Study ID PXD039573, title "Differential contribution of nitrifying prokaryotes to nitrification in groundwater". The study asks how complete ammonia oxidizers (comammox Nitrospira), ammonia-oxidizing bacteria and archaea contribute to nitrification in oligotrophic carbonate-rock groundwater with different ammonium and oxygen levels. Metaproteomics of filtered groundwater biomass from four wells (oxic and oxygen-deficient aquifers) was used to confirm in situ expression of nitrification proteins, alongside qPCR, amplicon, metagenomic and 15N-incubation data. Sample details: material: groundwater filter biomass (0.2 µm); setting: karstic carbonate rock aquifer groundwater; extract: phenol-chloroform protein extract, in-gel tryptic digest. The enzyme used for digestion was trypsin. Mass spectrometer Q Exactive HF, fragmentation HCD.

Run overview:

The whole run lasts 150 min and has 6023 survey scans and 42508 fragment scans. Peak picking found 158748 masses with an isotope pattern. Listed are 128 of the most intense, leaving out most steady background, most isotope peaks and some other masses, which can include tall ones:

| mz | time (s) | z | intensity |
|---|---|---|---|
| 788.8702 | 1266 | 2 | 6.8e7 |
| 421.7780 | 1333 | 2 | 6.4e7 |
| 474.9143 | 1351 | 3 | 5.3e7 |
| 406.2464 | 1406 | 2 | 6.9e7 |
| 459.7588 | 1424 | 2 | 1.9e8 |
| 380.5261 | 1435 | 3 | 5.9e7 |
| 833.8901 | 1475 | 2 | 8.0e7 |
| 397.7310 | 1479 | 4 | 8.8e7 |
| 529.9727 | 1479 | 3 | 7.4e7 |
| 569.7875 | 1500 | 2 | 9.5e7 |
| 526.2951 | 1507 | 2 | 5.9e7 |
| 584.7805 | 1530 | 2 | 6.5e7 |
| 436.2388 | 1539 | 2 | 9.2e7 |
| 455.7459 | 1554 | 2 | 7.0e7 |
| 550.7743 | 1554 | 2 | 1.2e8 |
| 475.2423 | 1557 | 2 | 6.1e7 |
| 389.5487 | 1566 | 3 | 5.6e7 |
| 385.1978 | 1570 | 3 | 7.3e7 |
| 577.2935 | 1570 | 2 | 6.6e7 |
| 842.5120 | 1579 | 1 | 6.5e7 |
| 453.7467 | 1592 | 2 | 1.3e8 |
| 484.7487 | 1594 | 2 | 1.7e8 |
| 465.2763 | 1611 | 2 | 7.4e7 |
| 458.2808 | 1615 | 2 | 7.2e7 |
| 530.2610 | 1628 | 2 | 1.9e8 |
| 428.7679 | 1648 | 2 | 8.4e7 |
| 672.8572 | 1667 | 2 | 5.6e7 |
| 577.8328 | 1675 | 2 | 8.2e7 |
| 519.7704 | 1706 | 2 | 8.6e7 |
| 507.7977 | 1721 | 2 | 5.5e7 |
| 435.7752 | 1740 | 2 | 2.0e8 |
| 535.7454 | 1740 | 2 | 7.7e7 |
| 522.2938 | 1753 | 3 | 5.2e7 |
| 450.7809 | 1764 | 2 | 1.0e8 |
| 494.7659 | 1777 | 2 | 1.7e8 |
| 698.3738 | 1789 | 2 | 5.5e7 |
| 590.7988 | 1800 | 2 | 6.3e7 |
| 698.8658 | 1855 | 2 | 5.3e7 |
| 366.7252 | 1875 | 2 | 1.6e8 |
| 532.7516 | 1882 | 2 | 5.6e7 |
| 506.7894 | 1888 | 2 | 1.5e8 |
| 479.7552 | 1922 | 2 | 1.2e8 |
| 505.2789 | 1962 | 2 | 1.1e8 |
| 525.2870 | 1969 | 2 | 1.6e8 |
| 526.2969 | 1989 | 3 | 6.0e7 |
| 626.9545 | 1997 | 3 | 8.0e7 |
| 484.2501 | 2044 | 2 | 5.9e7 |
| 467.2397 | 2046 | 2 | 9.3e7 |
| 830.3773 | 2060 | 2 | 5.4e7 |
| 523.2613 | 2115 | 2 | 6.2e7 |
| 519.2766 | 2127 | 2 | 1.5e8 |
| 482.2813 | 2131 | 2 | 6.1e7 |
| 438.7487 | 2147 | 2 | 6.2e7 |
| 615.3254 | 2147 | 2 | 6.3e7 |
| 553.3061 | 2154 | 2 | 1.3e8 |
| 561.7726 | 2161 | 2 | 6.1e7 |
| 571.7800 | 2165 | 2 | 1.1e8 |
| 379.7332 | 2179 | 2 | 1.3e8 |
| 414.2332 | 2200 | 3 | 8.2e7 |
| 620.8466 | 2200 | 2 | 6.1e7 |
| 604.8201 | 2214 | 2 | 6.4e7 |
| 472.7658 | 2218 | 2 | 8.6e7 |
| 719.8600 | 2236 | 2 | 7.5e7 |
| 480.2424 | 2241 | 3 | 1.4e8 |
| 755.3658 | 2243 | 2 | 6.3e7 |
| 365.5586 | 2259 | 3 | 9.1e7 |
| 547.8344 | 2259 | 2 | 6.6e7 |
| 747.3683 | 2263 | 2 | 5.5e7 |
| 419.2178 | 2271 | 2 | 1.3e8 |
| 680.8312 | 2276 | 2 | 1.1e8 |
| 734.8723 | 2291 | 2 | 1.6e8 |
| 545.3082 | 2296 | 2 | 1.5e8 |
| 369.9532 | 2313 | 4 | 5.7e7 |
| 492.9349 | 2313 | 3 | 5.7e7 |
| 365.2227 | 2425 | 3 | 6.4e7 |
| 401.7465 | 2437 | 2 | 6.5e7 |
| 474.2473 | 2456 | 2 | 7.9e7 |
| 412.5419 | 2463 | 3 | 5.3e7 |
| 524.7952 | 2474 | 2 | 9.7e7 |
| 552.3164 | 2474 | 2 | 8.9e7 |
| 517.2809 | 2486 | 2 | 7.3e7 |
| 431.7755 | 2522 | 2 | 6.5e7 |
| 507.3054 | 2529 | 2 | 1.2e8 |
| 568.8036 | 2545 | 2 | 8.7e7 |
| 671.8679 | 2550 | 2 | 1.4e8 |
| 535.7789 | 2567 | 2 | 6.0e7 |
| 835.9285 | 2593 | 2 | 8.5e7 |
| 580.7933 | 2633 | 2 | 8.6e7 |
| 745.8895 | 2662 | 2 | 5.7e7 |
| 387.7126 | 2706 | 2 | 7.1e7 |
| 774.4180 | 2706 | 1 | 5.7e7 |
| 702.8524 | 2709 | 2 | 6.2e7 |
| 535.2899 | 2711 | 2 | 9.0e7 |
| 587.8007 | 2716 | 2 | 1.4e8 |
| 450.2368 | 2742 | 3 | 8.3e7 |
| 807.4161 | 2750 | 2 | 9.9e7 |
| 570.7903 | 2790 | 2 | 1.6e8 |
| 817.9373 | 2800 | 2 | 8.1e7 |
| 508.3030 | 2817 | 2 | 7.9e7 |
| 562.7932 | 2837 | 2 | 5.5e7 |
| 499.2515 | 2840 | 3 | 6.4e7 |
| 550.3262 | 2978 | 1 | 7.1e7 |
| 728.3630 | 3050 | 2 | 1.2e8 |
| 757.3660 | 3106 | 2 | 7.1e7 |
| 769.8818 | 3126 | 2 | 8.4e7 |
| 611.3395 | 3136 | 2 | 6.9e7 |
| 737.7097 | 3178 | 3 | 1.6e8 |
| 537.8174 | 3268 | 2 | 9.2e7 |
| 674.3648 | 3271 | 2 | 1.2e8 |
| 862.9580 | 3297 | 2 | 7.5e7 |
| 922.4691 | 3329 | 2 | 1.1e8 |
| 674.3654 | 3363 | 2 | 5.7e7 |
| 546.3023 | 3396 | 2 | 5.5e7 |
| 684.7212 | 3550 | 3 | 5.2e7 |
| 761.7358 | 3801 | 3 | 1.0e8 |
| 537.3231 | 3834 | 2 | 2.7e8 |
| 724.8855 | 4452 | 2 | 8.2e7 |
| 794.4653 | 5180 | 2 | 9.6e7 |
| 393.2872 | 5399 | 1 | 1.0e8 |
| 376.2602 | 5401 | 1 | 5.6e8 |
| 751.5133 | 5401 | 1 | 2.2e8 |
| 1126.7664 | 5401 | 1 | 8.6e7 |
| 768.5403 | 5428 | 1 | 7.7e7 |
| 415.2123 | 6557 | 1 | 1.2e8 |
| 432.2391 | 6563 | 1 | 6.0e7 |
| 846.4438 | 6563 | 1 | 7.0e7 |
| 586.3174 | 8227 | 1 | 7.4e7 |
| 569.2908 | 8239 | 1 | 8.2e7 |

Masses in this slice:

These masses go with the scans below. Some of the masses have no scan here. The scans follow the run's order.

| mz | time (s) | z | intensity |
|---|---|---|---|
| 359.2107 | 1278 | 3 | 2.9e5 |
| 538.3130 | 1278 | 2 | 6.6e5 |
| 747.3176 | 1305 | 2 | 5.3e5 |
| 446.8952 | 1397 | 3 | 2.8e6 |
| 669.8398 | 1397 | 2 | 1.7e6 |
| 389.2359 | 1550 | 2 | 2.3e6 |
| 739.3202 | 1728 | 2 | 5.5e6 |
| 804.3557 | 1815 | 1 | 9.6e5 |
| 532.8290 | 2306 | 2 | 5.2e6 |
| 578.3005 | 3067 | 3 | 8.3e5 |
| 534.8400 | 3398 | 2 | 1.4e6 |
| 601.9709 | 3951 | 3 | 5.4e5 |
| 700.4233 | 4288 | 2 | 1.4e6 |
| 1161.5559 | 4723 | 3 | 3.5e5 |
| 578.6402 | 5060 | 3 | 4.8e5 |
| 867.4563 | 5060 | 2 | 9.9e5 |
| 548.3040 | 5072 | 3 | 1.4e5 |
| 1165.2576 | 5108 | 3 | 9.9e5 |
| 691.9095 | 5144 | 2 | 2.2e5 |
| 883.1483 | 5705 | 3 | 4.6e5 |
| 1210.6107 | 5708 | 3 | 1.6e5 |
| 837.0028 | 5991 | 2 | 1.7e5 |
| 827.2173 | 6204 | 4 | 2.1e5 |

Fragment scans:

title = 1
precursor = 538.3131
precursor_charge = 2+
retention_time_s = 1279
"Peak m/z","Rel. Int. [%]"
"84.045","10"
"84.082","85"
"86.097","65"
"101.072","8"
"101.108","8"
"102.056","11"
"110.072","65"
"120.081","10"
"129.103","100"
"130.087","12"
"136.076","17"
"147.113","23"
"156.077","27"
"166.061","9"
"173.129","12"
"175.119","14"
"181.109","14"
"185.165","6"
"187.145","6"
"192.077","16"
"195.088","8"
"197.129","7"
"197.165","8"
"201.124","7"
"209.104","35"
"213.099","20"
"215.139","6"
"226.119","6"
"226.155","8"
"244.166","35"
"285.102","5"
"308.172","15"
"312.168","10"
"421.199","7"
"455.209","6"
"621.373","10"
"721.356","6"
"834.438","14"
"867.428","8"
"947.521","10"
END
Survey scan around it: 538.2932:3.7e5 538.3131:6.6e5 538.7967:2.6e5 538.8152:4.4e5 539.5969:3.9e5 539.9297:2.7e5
ID: KLIEQGYPK
Confidence: 99%
Other possibilities: none close
Matched peaks: 147.113 (y1), 244.166 (y2), 721.356 (y6), 834.438 (y7), 947.521 (y8), 129.103 (y1-H2O), 130.087 (y1-NH3), 226.155 (y2-H2O), 101.108 (a1), 84.045 (imm. E-H2O), 84.082 (imm. K-NH3), 86.097 (imm. L/I), 101.072 (imm. Q), 102.056 (imm. E), 136.076 (imm. Y)

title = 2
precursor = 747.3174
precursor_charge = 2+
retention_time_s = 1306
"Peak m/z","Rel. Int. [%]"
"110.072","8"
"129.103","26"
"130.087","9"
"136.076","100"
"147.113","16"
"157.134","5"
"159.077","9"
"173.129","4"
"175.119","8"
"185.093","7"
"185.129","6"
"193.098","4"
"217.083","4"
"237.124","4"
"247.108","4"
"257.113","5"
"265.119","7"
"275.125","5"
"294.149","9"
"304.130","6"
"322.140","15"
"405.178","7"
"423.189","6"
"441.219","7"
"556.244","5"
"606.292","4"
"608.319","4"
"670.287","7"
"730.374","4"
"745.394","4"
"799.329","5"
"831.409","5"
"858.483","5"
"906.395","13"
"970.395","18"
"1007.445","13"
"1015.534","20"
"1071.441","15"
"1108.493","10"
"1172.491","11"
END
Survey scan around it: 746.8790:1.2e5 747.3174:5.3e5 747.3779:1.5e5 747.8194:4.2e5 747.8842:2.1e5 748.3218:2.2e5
ID: TGYTTGNENDFM(+15.99)K
Confidence: 99%
Other possibilities: none close
Matched peaks: 147.113 (y1), 294.149 (y2), 441.219 (y3), 556.244 (y4), 670.287 (y5), 799.329 (y6), 970.395 (y8), 1071.441 (y9), 1172.491 (y10), 159.077 (b2), 322.140 (b3), 423.189 (b4), 129.103 (y1-H2O), 130.087 (y1-NH3), 606.292 (y5-CH4SO), 906.395 (y8-CH4SO), 1007.445 (y9-CH4SO), 1108.493 (y10-CH4SO), 304.130 (b3-H2O), 405.178 (b4-H2O), 237.124 (int. YT-CO), 247.108 (int. YT-H2O), 265.119 (int. YT), 136.076 (imm. Y)

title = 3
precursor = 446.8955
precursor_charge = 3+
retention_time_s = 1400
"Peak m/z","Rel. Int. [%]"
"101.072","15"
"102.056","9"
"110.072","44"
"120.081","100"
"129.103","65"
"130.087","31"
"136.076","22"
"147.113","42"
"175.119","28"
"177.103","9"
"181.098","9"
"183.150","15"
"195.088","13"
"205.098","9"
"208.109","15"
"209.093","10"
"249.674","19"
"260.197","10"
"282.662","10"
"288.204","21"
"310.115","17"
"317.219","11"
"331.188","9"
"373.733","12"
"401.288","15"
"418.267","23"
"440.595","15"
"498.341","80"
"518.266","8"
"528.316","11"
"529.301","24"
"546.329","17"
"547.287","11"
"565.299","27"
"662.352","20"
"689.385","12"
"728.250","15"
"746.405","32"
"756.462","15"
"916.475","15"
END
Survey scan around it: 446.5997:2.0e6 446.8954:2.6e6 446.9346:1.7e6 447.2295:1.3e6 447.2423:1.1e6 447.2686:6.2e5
ID: IDGHTDSDPIIR
Confidence: 90%
Other possibilities: none close
Matched peaks: 175.119 (y1), 288.204 (y2), 401.288 (y3), 498.341 (y4), 249.674 (y4++), 916.475 (y8), 518.266 (y9-H2O++), 310.115 (int. DGH), 110.072 (imm. H)

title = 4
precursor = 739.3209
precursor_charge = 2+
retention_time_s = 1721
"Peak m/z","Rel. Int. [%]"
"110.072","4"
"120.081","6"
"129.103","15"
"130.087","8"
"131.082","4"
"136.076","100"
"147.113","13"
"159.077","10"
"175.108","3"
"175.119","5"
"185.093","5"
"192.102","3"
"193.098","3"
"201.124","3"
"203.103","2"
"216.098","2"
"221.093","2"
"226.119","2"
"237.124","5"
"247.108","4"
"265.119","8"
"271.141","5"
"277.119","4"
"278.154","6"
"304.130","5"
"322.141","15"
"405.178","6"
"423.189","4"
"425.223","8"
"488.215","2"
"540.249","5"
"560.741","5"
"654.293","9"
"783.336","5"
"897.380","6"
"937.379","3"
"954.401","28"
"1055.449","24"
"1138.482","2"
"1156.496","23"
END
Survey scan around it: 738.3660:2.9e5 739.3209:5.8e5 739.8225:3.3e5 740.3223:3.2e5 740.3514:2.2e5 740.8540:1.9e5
Relative to scan 2, this peptide measures about 15.99 Da lighter. The peaks in common include scan 2's b2, b3, b4 and y1. Moved by the same mass: that scan's y2 to 278.154, y3 to 425.223, y4 to 540.249, y5 to 654.293, y6 to 783.336.
ID: TGYTTGNENDFMK
Confidence: 99%
Other possibilities: none close
Matched peaks: 147.113 (y1), 278.154 (y2), 425.223 (y3), 540.249 (y4), 654.293 (y5), 783.336 (y6), 897.380 (y7), 954.401 (y8), 1055.449 (y9), 1156.496 (y10), 159.077 (b2), 322.141 (b3), 423.189 (b4), 129.103 (y1-H2O), 130.087 (y1-NH3), 937.379 (y8-NH3), 1138.482 (y10-H2O), 304.130 (b3-H2O), 405.178 (b4-H2O), 131.082 (a2), 175.108 (int. TT-CO), 185.093 (int. TT-H2O), 193.098 (int. GY-CO), 203.103 (int. TT), 221.093 (int. GY), 237.124 (int. YT-CO), 247.108 (int. YT-H2O), 265.119 (int. YT), 120.081 (imm. F), 136.076 (imm. Y)

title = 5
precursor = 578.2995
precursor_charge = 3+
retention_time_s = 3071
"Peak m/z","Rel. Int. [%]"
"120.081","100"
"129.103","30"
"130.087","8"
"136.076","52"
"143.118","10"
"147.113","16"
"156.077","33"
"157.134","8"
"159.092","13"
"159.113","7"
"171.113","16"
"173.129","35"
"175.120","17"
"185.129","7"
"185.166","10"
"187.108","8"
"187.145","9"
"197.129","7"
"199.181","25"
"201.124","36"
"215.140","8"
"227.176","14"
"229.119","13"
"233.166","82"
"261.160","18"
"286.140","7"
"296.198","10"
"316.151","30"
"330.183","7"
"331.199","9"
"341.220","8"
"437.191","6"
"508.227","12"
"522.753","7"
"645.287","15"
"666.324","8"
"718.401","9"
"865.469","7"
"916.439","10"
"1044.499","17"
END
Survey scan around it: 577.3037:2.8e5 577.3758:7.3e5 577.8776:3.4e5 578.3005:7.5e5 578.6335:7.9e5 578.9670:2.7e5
ID: FISLDLGASALHASGHH
Confidence: 40%
Other possibilities: none close
Matched peaks: 156.077 (y1), 437.191 (y4), 508.227 (y5), 645.287 (y6), 916.439 (y9), 1044.499 (y11), 522.753 (y11++), 261.160 (b2), 330.183 (b3-H2O), 233.166 (a2), 143.118 (int. LG-CO), 157.134 (int. AL-CO), 171.113 (int. LG), 173.129 (int. IS-CO), 185.129 (int. AL), 201.124 (int. IS), 229.119 (int. LD), 286.140 (int. DLG), 316.151 (int. SLD), 120.081 (imm. F)

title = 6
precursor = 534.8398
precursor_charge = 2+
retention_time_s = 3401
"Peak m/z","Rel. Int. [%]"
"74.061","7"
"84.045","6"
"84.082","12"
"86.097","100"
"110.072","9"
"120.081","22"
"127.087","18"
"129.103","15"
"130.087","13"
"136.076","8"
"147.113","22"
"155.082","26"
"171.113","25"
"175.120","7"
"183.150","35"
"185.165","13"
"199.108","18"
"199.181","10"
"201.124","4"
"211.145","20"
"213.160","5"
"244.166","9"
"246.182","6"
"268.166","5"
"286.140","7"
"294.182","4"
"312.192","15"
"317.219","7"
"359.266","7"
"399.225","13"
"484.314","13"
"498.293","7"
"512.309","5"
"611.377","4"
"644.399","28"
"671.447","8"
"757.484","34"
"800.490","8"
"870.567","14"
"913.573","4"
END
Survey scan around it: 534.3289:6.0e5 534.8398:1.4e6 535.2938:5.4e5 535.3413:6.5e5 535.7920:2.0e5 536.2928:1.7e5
ID: TPIIGLDLVK
Confidence: 99%
Other possibilities: none close
Matched peaks: 147.113 (y1), 246.182 (y2), 359.266 (y3), 644.399 (y6), 757.484 (y7), 870.567 (y8), 484.314 (y9++), 199.108 (b2), 312.192 (b3), 129.103 (y1-H2O), 130.087 (y1-NH3), 294.182 (b3-H2O), 74.061 (a1), 171.113 (a2), 183.150 (int. PI-CO), 185.165 (int. LV-CO), 211.145 (int. PI), 213.160 (int. LV), 286.140 (int. GLD), 399.225 (int. IGLD), 84.082 (imm. K-NH3), 86.097 (imm. L/I)

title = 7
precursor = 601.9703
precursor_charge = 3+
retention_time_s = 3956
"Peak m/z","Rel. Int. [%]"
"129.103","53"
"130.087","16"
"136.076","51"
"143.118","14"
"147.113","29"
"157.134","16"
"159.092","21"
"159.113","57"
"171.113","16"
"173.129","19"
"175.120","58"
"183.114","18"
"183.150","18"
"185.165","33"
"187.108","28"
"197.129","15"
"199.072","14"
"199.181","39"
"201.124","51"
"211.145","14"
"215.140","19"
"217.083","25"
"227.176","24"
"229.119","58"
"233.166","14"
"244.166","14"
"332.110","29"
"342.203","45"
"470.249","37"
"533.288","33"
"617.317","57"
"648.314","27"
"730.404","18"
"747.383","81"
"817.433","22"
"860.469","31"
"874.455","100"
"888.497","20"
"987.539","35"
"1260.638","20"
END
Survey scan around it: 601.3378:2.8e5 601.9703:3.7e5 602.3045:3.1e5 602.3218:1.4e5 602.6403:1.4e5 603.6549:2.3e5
ID: VSEN(+0.98)LGSEIGSIFGTHR
Confidence: 90%
Other possibilities: none close
Matched peaks: 175.120 (y1), 470.249 (y4), 617.317 (y5), 730.404 (y6), 817.433 (y7), 874.455 (y8), 987.539 (y9), 1260.638 (y12), 187.108 (b2), 159.113 (a2), 332.110 (int. SEN(+0.98))

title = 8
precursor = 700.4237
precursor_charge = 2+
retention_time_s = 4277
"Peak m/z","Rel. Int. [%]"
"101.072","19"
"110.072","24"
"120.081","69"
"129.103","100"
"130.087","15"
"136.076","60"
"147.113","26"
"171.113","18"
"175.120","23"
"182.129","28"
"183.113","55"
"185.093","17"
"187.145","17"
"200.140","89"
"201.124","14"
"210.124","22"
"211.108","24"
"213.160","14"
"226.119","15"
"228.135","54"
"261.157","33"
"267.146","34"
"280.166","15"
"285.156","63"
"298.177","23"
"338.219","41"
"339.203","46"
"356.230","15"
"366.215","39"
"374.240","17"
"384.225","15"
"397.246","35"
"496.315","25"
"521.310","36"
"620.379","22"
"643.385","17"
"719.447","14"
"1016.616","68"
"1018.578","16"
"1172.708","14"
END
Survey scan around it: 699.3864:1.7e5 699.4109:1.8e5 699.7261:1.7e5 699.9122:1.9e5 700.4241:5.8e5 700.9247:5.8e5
ID: QVGVPSIVVFLNK
Confidence: 99%
Other possibilities: none close
Matched peaks: 147.113 (y1), 261.157 (y2), 374.240 (y3), 521.310 (y4), 620.379 (y5), 719.447 (y6), 1016.616 (y9), 1172.708 (y11), 228.135 (b2), 285.156 (b3), 384.225 (b4), 129.103 (y1-H2O), 130.087 (y1-NH3), 356.230 (y3-H2O), 210.124 (b2-H2O), 211.108 (b2-NH3), 267.146 (b3-H2O), 366.215 (b4-H2O), 101.072 (a1), 200.140 (a2), 183.113 (int. SI-H2O), 185.093 (int. PS), 201.124 (int. SI), 213.160 (int. IV), 280.166 (int. PSI-H2O), 298.177 (int. PSI), 397.246 (int. VPSI), 496.315 (int. PSIVV), 643.385 (int. PSIVVF), 120.081 (imm. F)

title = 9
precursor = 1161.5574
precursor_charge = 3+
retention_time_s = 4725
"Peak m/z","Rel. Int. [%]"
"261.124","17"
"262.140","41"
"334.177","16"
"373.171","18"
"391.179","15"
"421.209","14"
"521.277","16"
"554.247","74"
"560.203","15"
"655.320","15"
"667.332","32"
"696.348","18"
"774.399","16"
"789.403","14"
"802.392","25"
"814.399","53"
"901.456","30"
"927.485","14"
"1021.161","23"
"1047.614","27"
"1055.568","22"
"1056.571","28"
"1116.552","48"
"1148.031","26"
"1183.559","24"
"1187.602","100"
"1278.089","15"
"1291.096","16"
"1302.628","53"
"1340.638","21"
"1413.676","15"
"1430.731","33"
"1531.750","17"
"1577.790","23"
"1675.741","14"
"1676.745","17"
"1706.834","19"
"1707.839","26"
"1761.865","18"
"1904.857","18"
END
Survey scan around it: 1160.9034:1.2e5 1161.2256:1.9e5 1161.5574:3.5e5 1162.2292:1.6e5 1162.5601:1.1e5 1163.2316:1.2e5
ID: GYLSPHFVTNQDSM(+15.99)EVEFKDPYVLIYEDK as its M+3 isotope
Confidence: 80%
Other possibilities: GYLSPHFVTNQ(+0.98)DSM(+15.99)EVEFKDPYVLIYEDK as its M+2 isotope 5%; GYLSPHFVTN(+0.98)QDSM(+15.99)EVEFKDPYVLIYEDK as its M+2 isotope 5%
Deamidation and a 13C precursor both add about 1 Da.
Matched peaks (best match): 262.140 (y2), 391.179 (y3), 554.247 (y4), 667.332 (y5), 334.177 (b3), 421.209 (b4), 655.320 (b6), 802.392 (b7), 901.456 (b8), 1116.552 (b10), 373.171 (y3-H2O), 774.399 (a7), 696.348 (int. PHFVTN)

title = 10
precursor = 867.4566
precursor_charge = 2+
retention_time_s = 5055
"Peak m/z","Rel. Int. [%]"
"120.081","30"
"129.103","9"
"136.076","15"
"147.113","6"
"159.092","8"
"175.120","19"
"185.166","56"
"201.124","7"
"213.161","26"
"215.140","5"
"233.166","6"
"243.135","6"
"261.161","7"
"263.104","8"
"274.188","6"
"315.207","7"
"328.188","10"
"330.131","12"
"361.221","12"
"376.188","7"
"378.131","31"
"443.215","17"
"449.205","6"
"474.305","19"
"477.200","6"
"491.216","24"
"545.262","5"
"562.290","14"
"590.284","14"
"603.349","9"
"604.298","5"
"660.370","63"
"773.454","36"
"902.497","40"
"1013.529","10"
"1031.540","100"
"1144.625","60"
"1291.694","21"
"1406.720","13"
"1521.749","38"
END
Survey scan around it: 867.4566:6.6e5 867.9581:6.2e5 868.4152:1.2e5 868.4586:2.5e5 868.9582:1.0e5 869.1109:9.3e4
ID: LVDDFIEEIGELSVR
Confidence: 99%
Other possibilities: none close
Matched peaks: 175.120 (y1), 274.188 (y2), 361.221 (y3), 474.305 (y4), 603.349 (y5), 660.370 (y6), 773.454 (y7), 902.497 (y8), 1031.540 (y9), 1144.625 (y10), 1291.694 (y11), 1406.720 (y12), 1521.749 (y13), 213.161 (b2), 328.188 (b3), 443.215 (b4), 590.284 (b5), 1013.529 (y9-H2O), 185.166 (a2), 562.290 (a5), 201.124 (int. LS), 215.140 (int. IE-CO), 233.166 (int. FI-CO), 243.135 (int. IE), 261.161 (int. FI), 263.104 (int. DF), 330.131 (int. VDD), 376.188 (int. DFI), 378.131 (int. DDF), 477.200 (int. VDDF), 491.216 (int. DDFI), 120.081 (imm. F)

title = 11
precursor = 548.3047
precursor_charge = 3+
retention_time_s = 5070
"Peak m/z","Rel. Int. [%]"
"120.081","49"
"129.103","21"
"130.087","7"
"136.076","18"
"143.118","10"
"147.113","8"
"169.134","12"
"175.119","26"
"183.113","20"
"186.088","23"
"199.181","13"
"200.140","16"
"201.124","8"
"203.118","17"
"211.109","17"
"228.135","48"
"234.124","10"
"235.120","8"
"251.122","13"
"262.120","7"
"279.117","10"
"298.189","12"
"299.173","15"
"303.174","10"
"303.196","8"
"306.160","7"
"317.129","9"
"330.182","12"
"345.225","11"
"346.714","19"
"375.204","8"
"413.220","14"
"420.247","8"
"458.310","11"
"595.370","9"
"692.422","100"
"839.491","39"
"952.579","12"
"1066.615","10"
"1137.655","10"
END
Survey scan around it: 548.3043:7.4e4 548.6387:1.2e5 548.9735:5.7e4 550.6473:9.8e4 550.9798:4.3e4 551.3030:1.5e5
ID: LNFMANLFPHILGR
Confidence: 99%
Other possibilities: none close
Matched peaks: 175.119 (y1), 345.225 (y3), 458.310 (y4), 595.370 (y5), 298.189 (y5++), 692.422 (y6), 346.714 (y6++), 839.491 (y7), 420.247 (y7++), 952.579 (y8), 1066.615 (y9), 1137.655 (y10), 228.135 (b2), 375.204 (b3), 211.109 (b2-NH3), 200.140 (a2), 186.088 (int. AN), 234.124 (int. NF-CO), 235.120 (int. PH), 251.122 (int. FM-CO), 262.120 (int. NF), 279.117 (int. FM), 299.173 (int. ANL), 317.129 (int. MAN), 120.081 (imm. F)

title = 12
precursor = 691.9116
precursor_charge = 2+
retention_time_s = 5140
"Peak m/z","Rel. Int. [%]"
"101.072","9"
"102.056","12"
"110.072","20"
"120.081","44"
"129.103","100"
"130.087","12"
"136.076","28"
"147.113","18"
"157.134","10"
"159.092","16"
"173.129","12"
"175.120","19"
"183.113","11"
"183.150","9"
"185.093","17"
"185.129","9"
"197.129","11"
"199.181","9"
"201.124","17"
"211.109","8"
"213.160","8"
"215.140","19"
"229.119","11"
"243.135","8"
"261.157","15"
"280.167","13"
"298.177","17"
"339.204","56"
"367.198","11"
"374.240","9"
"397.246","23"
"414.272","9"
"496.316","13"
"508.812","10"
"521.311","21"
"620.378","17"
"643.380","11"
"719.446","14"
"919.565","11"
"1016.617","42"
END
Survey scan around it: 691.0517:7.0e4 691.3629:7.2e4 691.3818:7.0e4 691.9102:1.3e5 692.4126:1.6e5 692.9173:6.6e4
Relative to scan 8, the neutral mass is about 17.02 Da lighter. Shared peaks include that scan's y1, y2, y3, y4, y5, y6 and y9. Moved by the same mass: scan 8's b2 to 211.109, b4 to 367.198.
ID: (-17.03)-QVGVPSIVVFLNK
Confidence: 99%
Other possibilities: none close
Matched peaks: 147.113 (y1), 261.157 (y2), 374.240 (y3), 521.311 (y4), 620.378 (y5), 719.446 (y6), 919.565 (y8), 1016.617 (y9), 508.812 (y9++), 211.109 (b2), 367.198 (b4), 129.103 (y1-H2O), 130.087 (y1-NH3), 183.113 (a2), 339.204 (a4), 280.167 (int. PSI-H2O), 298.177 (int. PSI), 397.246 (int. VPSI), 496.316 (int. PSIVV), 643.380 (int. PSIVVF), 101.072 (imm. Q), 120.081 (imm. F)

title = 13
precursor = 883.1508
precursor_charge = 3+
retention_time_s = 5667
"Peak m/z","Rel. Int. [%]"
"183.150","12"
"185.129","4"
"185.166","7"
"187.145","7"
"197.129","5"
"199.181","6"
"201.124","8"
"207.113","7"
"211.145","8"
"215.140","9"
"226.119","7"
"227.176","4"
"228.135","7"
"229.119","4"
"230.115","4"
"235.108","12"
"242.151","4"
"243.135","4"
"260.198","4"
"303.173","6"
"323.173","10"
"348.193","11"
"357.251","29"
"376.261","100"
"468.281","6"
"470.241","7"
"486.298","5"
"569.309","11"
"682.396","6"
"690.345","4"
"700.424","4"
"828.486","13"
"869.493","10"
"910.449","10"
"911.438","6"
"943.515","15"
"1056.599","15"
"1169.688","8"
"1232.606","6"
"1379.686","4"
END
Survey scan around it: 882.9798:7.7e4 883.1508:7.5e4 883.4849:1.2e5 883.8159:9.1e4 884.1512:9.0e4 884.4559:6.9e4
ID: LTYQVTFSKTTNSSKPGVVEGYLK
Confidence: 20%
Other possibilities: GVIVYPEIMLPIISTEQEFN(+0.98)LLK 10%
Matched peaks (best match): 260.198 (y2), 215.140 (b2), 943.515 (y9-H2O), 197.129 (b2-H2O), 187.145 (a2)

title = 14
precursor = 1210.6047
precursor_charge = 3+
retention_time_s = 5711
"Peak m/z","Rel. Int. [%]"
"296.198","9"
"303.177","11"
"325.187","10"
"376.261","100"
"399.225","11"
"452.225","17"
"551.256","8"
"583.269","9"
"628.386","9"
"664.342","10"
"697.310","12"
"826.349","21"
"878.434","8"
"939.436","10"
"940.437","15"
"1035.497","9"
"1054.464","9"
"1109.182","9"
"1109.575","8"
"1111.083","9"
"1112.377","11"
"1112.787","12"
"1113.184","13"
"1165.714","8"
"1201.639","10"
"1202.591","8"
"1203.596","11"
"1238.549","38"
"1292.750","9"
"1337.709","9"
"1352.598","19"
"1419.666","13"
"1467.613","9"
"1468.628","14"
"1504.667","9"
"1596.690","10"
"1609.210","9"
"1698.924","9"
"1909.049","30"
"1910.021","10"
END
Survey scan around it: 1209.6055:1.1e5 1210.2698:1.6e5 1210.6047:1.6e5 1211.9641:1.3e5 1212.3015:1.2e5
ID: GKFPVVGPILGVYGM(+15.99)FLQQQDN(+0.98)PSTIENMYNR
Confidence: 20%
Other possibilities: GKFPVVGPILGVYGM(+15.99)FLQ(+0.98)QQDNPSTIENMYNR 10%; GKFPVVGPILGVYGM(+15.99)FLQQ(+0.98)QDNPSTIENMYNR 10%; GKFPVVGPILGVYGM(+15.99)FLQQQ(+0.98)DNPSTIENMYNR 10%
Matched peaks (best match): 452.225 (y3), 583.269 (y4), 697.310 (y5), 826.349 (y6), 939.436 (y7), 628.386 (b6), 1203.596 (b22++)

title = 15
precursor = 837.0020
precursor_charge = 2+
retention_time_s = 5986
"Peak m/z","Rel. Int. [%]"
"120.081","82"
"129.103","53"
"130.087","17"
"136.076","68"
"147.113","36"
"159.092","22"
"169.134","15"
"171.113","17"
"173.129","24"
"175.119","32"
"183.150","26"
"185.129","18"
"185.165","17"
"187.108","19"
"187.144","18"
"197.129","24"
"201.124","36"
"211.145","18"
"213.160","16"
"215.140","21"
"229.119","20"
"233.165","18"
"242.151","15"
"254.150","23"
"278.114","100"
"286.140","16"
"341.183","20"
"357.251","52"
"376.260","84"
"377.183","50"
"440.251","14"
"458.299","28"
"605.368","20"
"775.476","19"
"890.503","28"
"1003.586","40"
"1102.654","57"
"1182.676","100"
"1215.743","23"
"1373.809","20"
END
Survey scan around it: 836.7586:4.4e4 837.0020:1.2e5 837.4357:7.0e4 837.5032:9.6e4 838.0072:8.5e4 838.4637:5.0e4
ID: VSIGTIVLDAVFTPIK
Confidence: 99%
Other possibilities: none close
Matched peaks: 147.113 (y1), 357.251 (y3), 458.299 (y4), 605.368 (y5), 775.476 (y7), 890.503 (y8), 1003.586 (y9), 1102.654 (y10), 1215.743 (y11), 1373.809 (y13), 187.108 (b2), 129.103 (y1-H2O), 130.087 (y1-NH3), 440.251 (b5-H2O), 286.140 (int. DAV), 120.081 (imm. F)

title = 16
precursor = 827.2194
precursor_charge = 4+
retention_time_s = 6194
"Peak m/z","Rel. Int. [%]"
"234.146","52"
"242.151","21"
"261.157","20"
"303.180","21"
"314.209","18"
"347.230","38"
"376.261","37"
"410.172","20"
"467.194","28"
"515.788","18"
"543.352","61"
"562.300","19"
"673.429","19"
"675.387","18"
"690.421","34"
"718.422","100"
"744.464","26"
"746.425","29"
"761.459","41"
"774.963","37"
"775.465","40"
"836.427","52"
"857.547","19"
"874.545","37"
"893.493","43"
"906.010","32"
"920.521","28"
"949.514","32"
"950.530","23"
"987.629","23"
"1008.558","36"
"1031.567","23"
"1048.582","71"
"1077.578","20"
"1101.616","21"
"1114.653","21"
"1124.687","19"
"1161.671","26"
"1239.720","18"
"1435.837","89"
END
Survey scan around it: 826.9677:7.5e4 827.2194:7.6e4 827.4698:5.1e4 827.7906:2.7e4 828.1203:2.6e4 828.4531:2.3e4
ID: VLTVDLHAAQIQGFFDIPVDHLLAFPVLSK as its M+2 isotope
Confidence: 90%
Other possibilities: none close
Matched peaks: 234.146 (y2), 347.230 (y3), 543.352 (y5), 690.421 (y6), 761.459 (y7), 874.545 (y8), 987.629 (y9), 1124.687 (y10), 1239.720 (y11), 1435.837 (y13), 718.422 (y13++), 774.963 (y14++), 906.010 (y16++), 314.209 (b3), 920.521 (b9), 1048.582 (b10), 1161.671 (b11), 515.788 (b10-H2O++), 242.151 (int. QI), 410.172 (int. FFD), 467.194 (int. GFFD), 562.300 (int. PVDHL), 675.387 (int. PVDHLL), 775.465 (y14++ M+1)

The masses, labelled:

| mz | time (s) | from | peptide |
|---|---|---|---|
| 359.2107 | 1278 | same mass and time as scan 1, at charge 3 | KLIEQGYPK |
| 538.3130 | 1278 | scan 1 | KLIEQGYPK |
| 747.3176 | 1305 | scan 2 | TGYTTGNENDFM(+15.99)K |
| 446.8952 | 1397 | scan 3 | IDGHTDSDPIIR |
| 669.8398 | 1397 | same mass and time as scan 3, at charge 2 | IDGHTDSDPIIR |
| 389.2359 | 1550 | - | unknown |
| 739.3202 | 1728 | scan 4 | TGYTTGNENDFMK |
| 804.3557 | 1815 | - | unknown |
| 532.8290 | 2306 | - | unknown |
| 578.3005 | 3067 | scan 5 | FISLDLGASALHASGHH (only a guess) |
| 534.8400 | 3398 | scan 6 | TPIIGLDLVK |
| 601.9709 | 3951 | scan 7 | VSEN(+0.98)LGSEIGSIFGTHR |
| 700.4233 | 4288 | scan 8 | QVGVPSIVVFLNK |
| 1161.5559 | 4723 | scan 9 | GYLSPHFVTNQDSM(+15.99)EVEFKDPYVLIYEDK as its M+3 isotope (uncertain) |
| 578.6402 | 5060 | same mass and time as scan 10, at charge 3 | LVDDFIEEIGELSVR |
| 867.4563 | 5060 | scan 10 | LVDDFIEEIGELSVR |
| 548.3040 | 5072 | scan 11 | LNFMANLFPHILGR |
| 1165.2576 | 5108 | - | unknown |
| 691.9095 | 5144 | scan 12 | (-17.03)-QVGVPSIVVFLNK |
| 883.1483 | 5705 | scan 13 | LTYQVTFSKTTNSSKPGVVEGYLK (only a guess) |
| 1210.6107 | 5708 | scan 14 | GKFPVVGPILGVYGM(+15.99)FLQQQDN(+0.98)PSTIENMYNR (only a guess) |
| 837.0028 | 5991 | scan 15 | VSIGTIVLDAVFTPIK |
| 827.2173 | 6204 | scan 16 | VLTVDLHAAQIQGFFDIPVDHLLAFPVLSK as its M+2 isotope |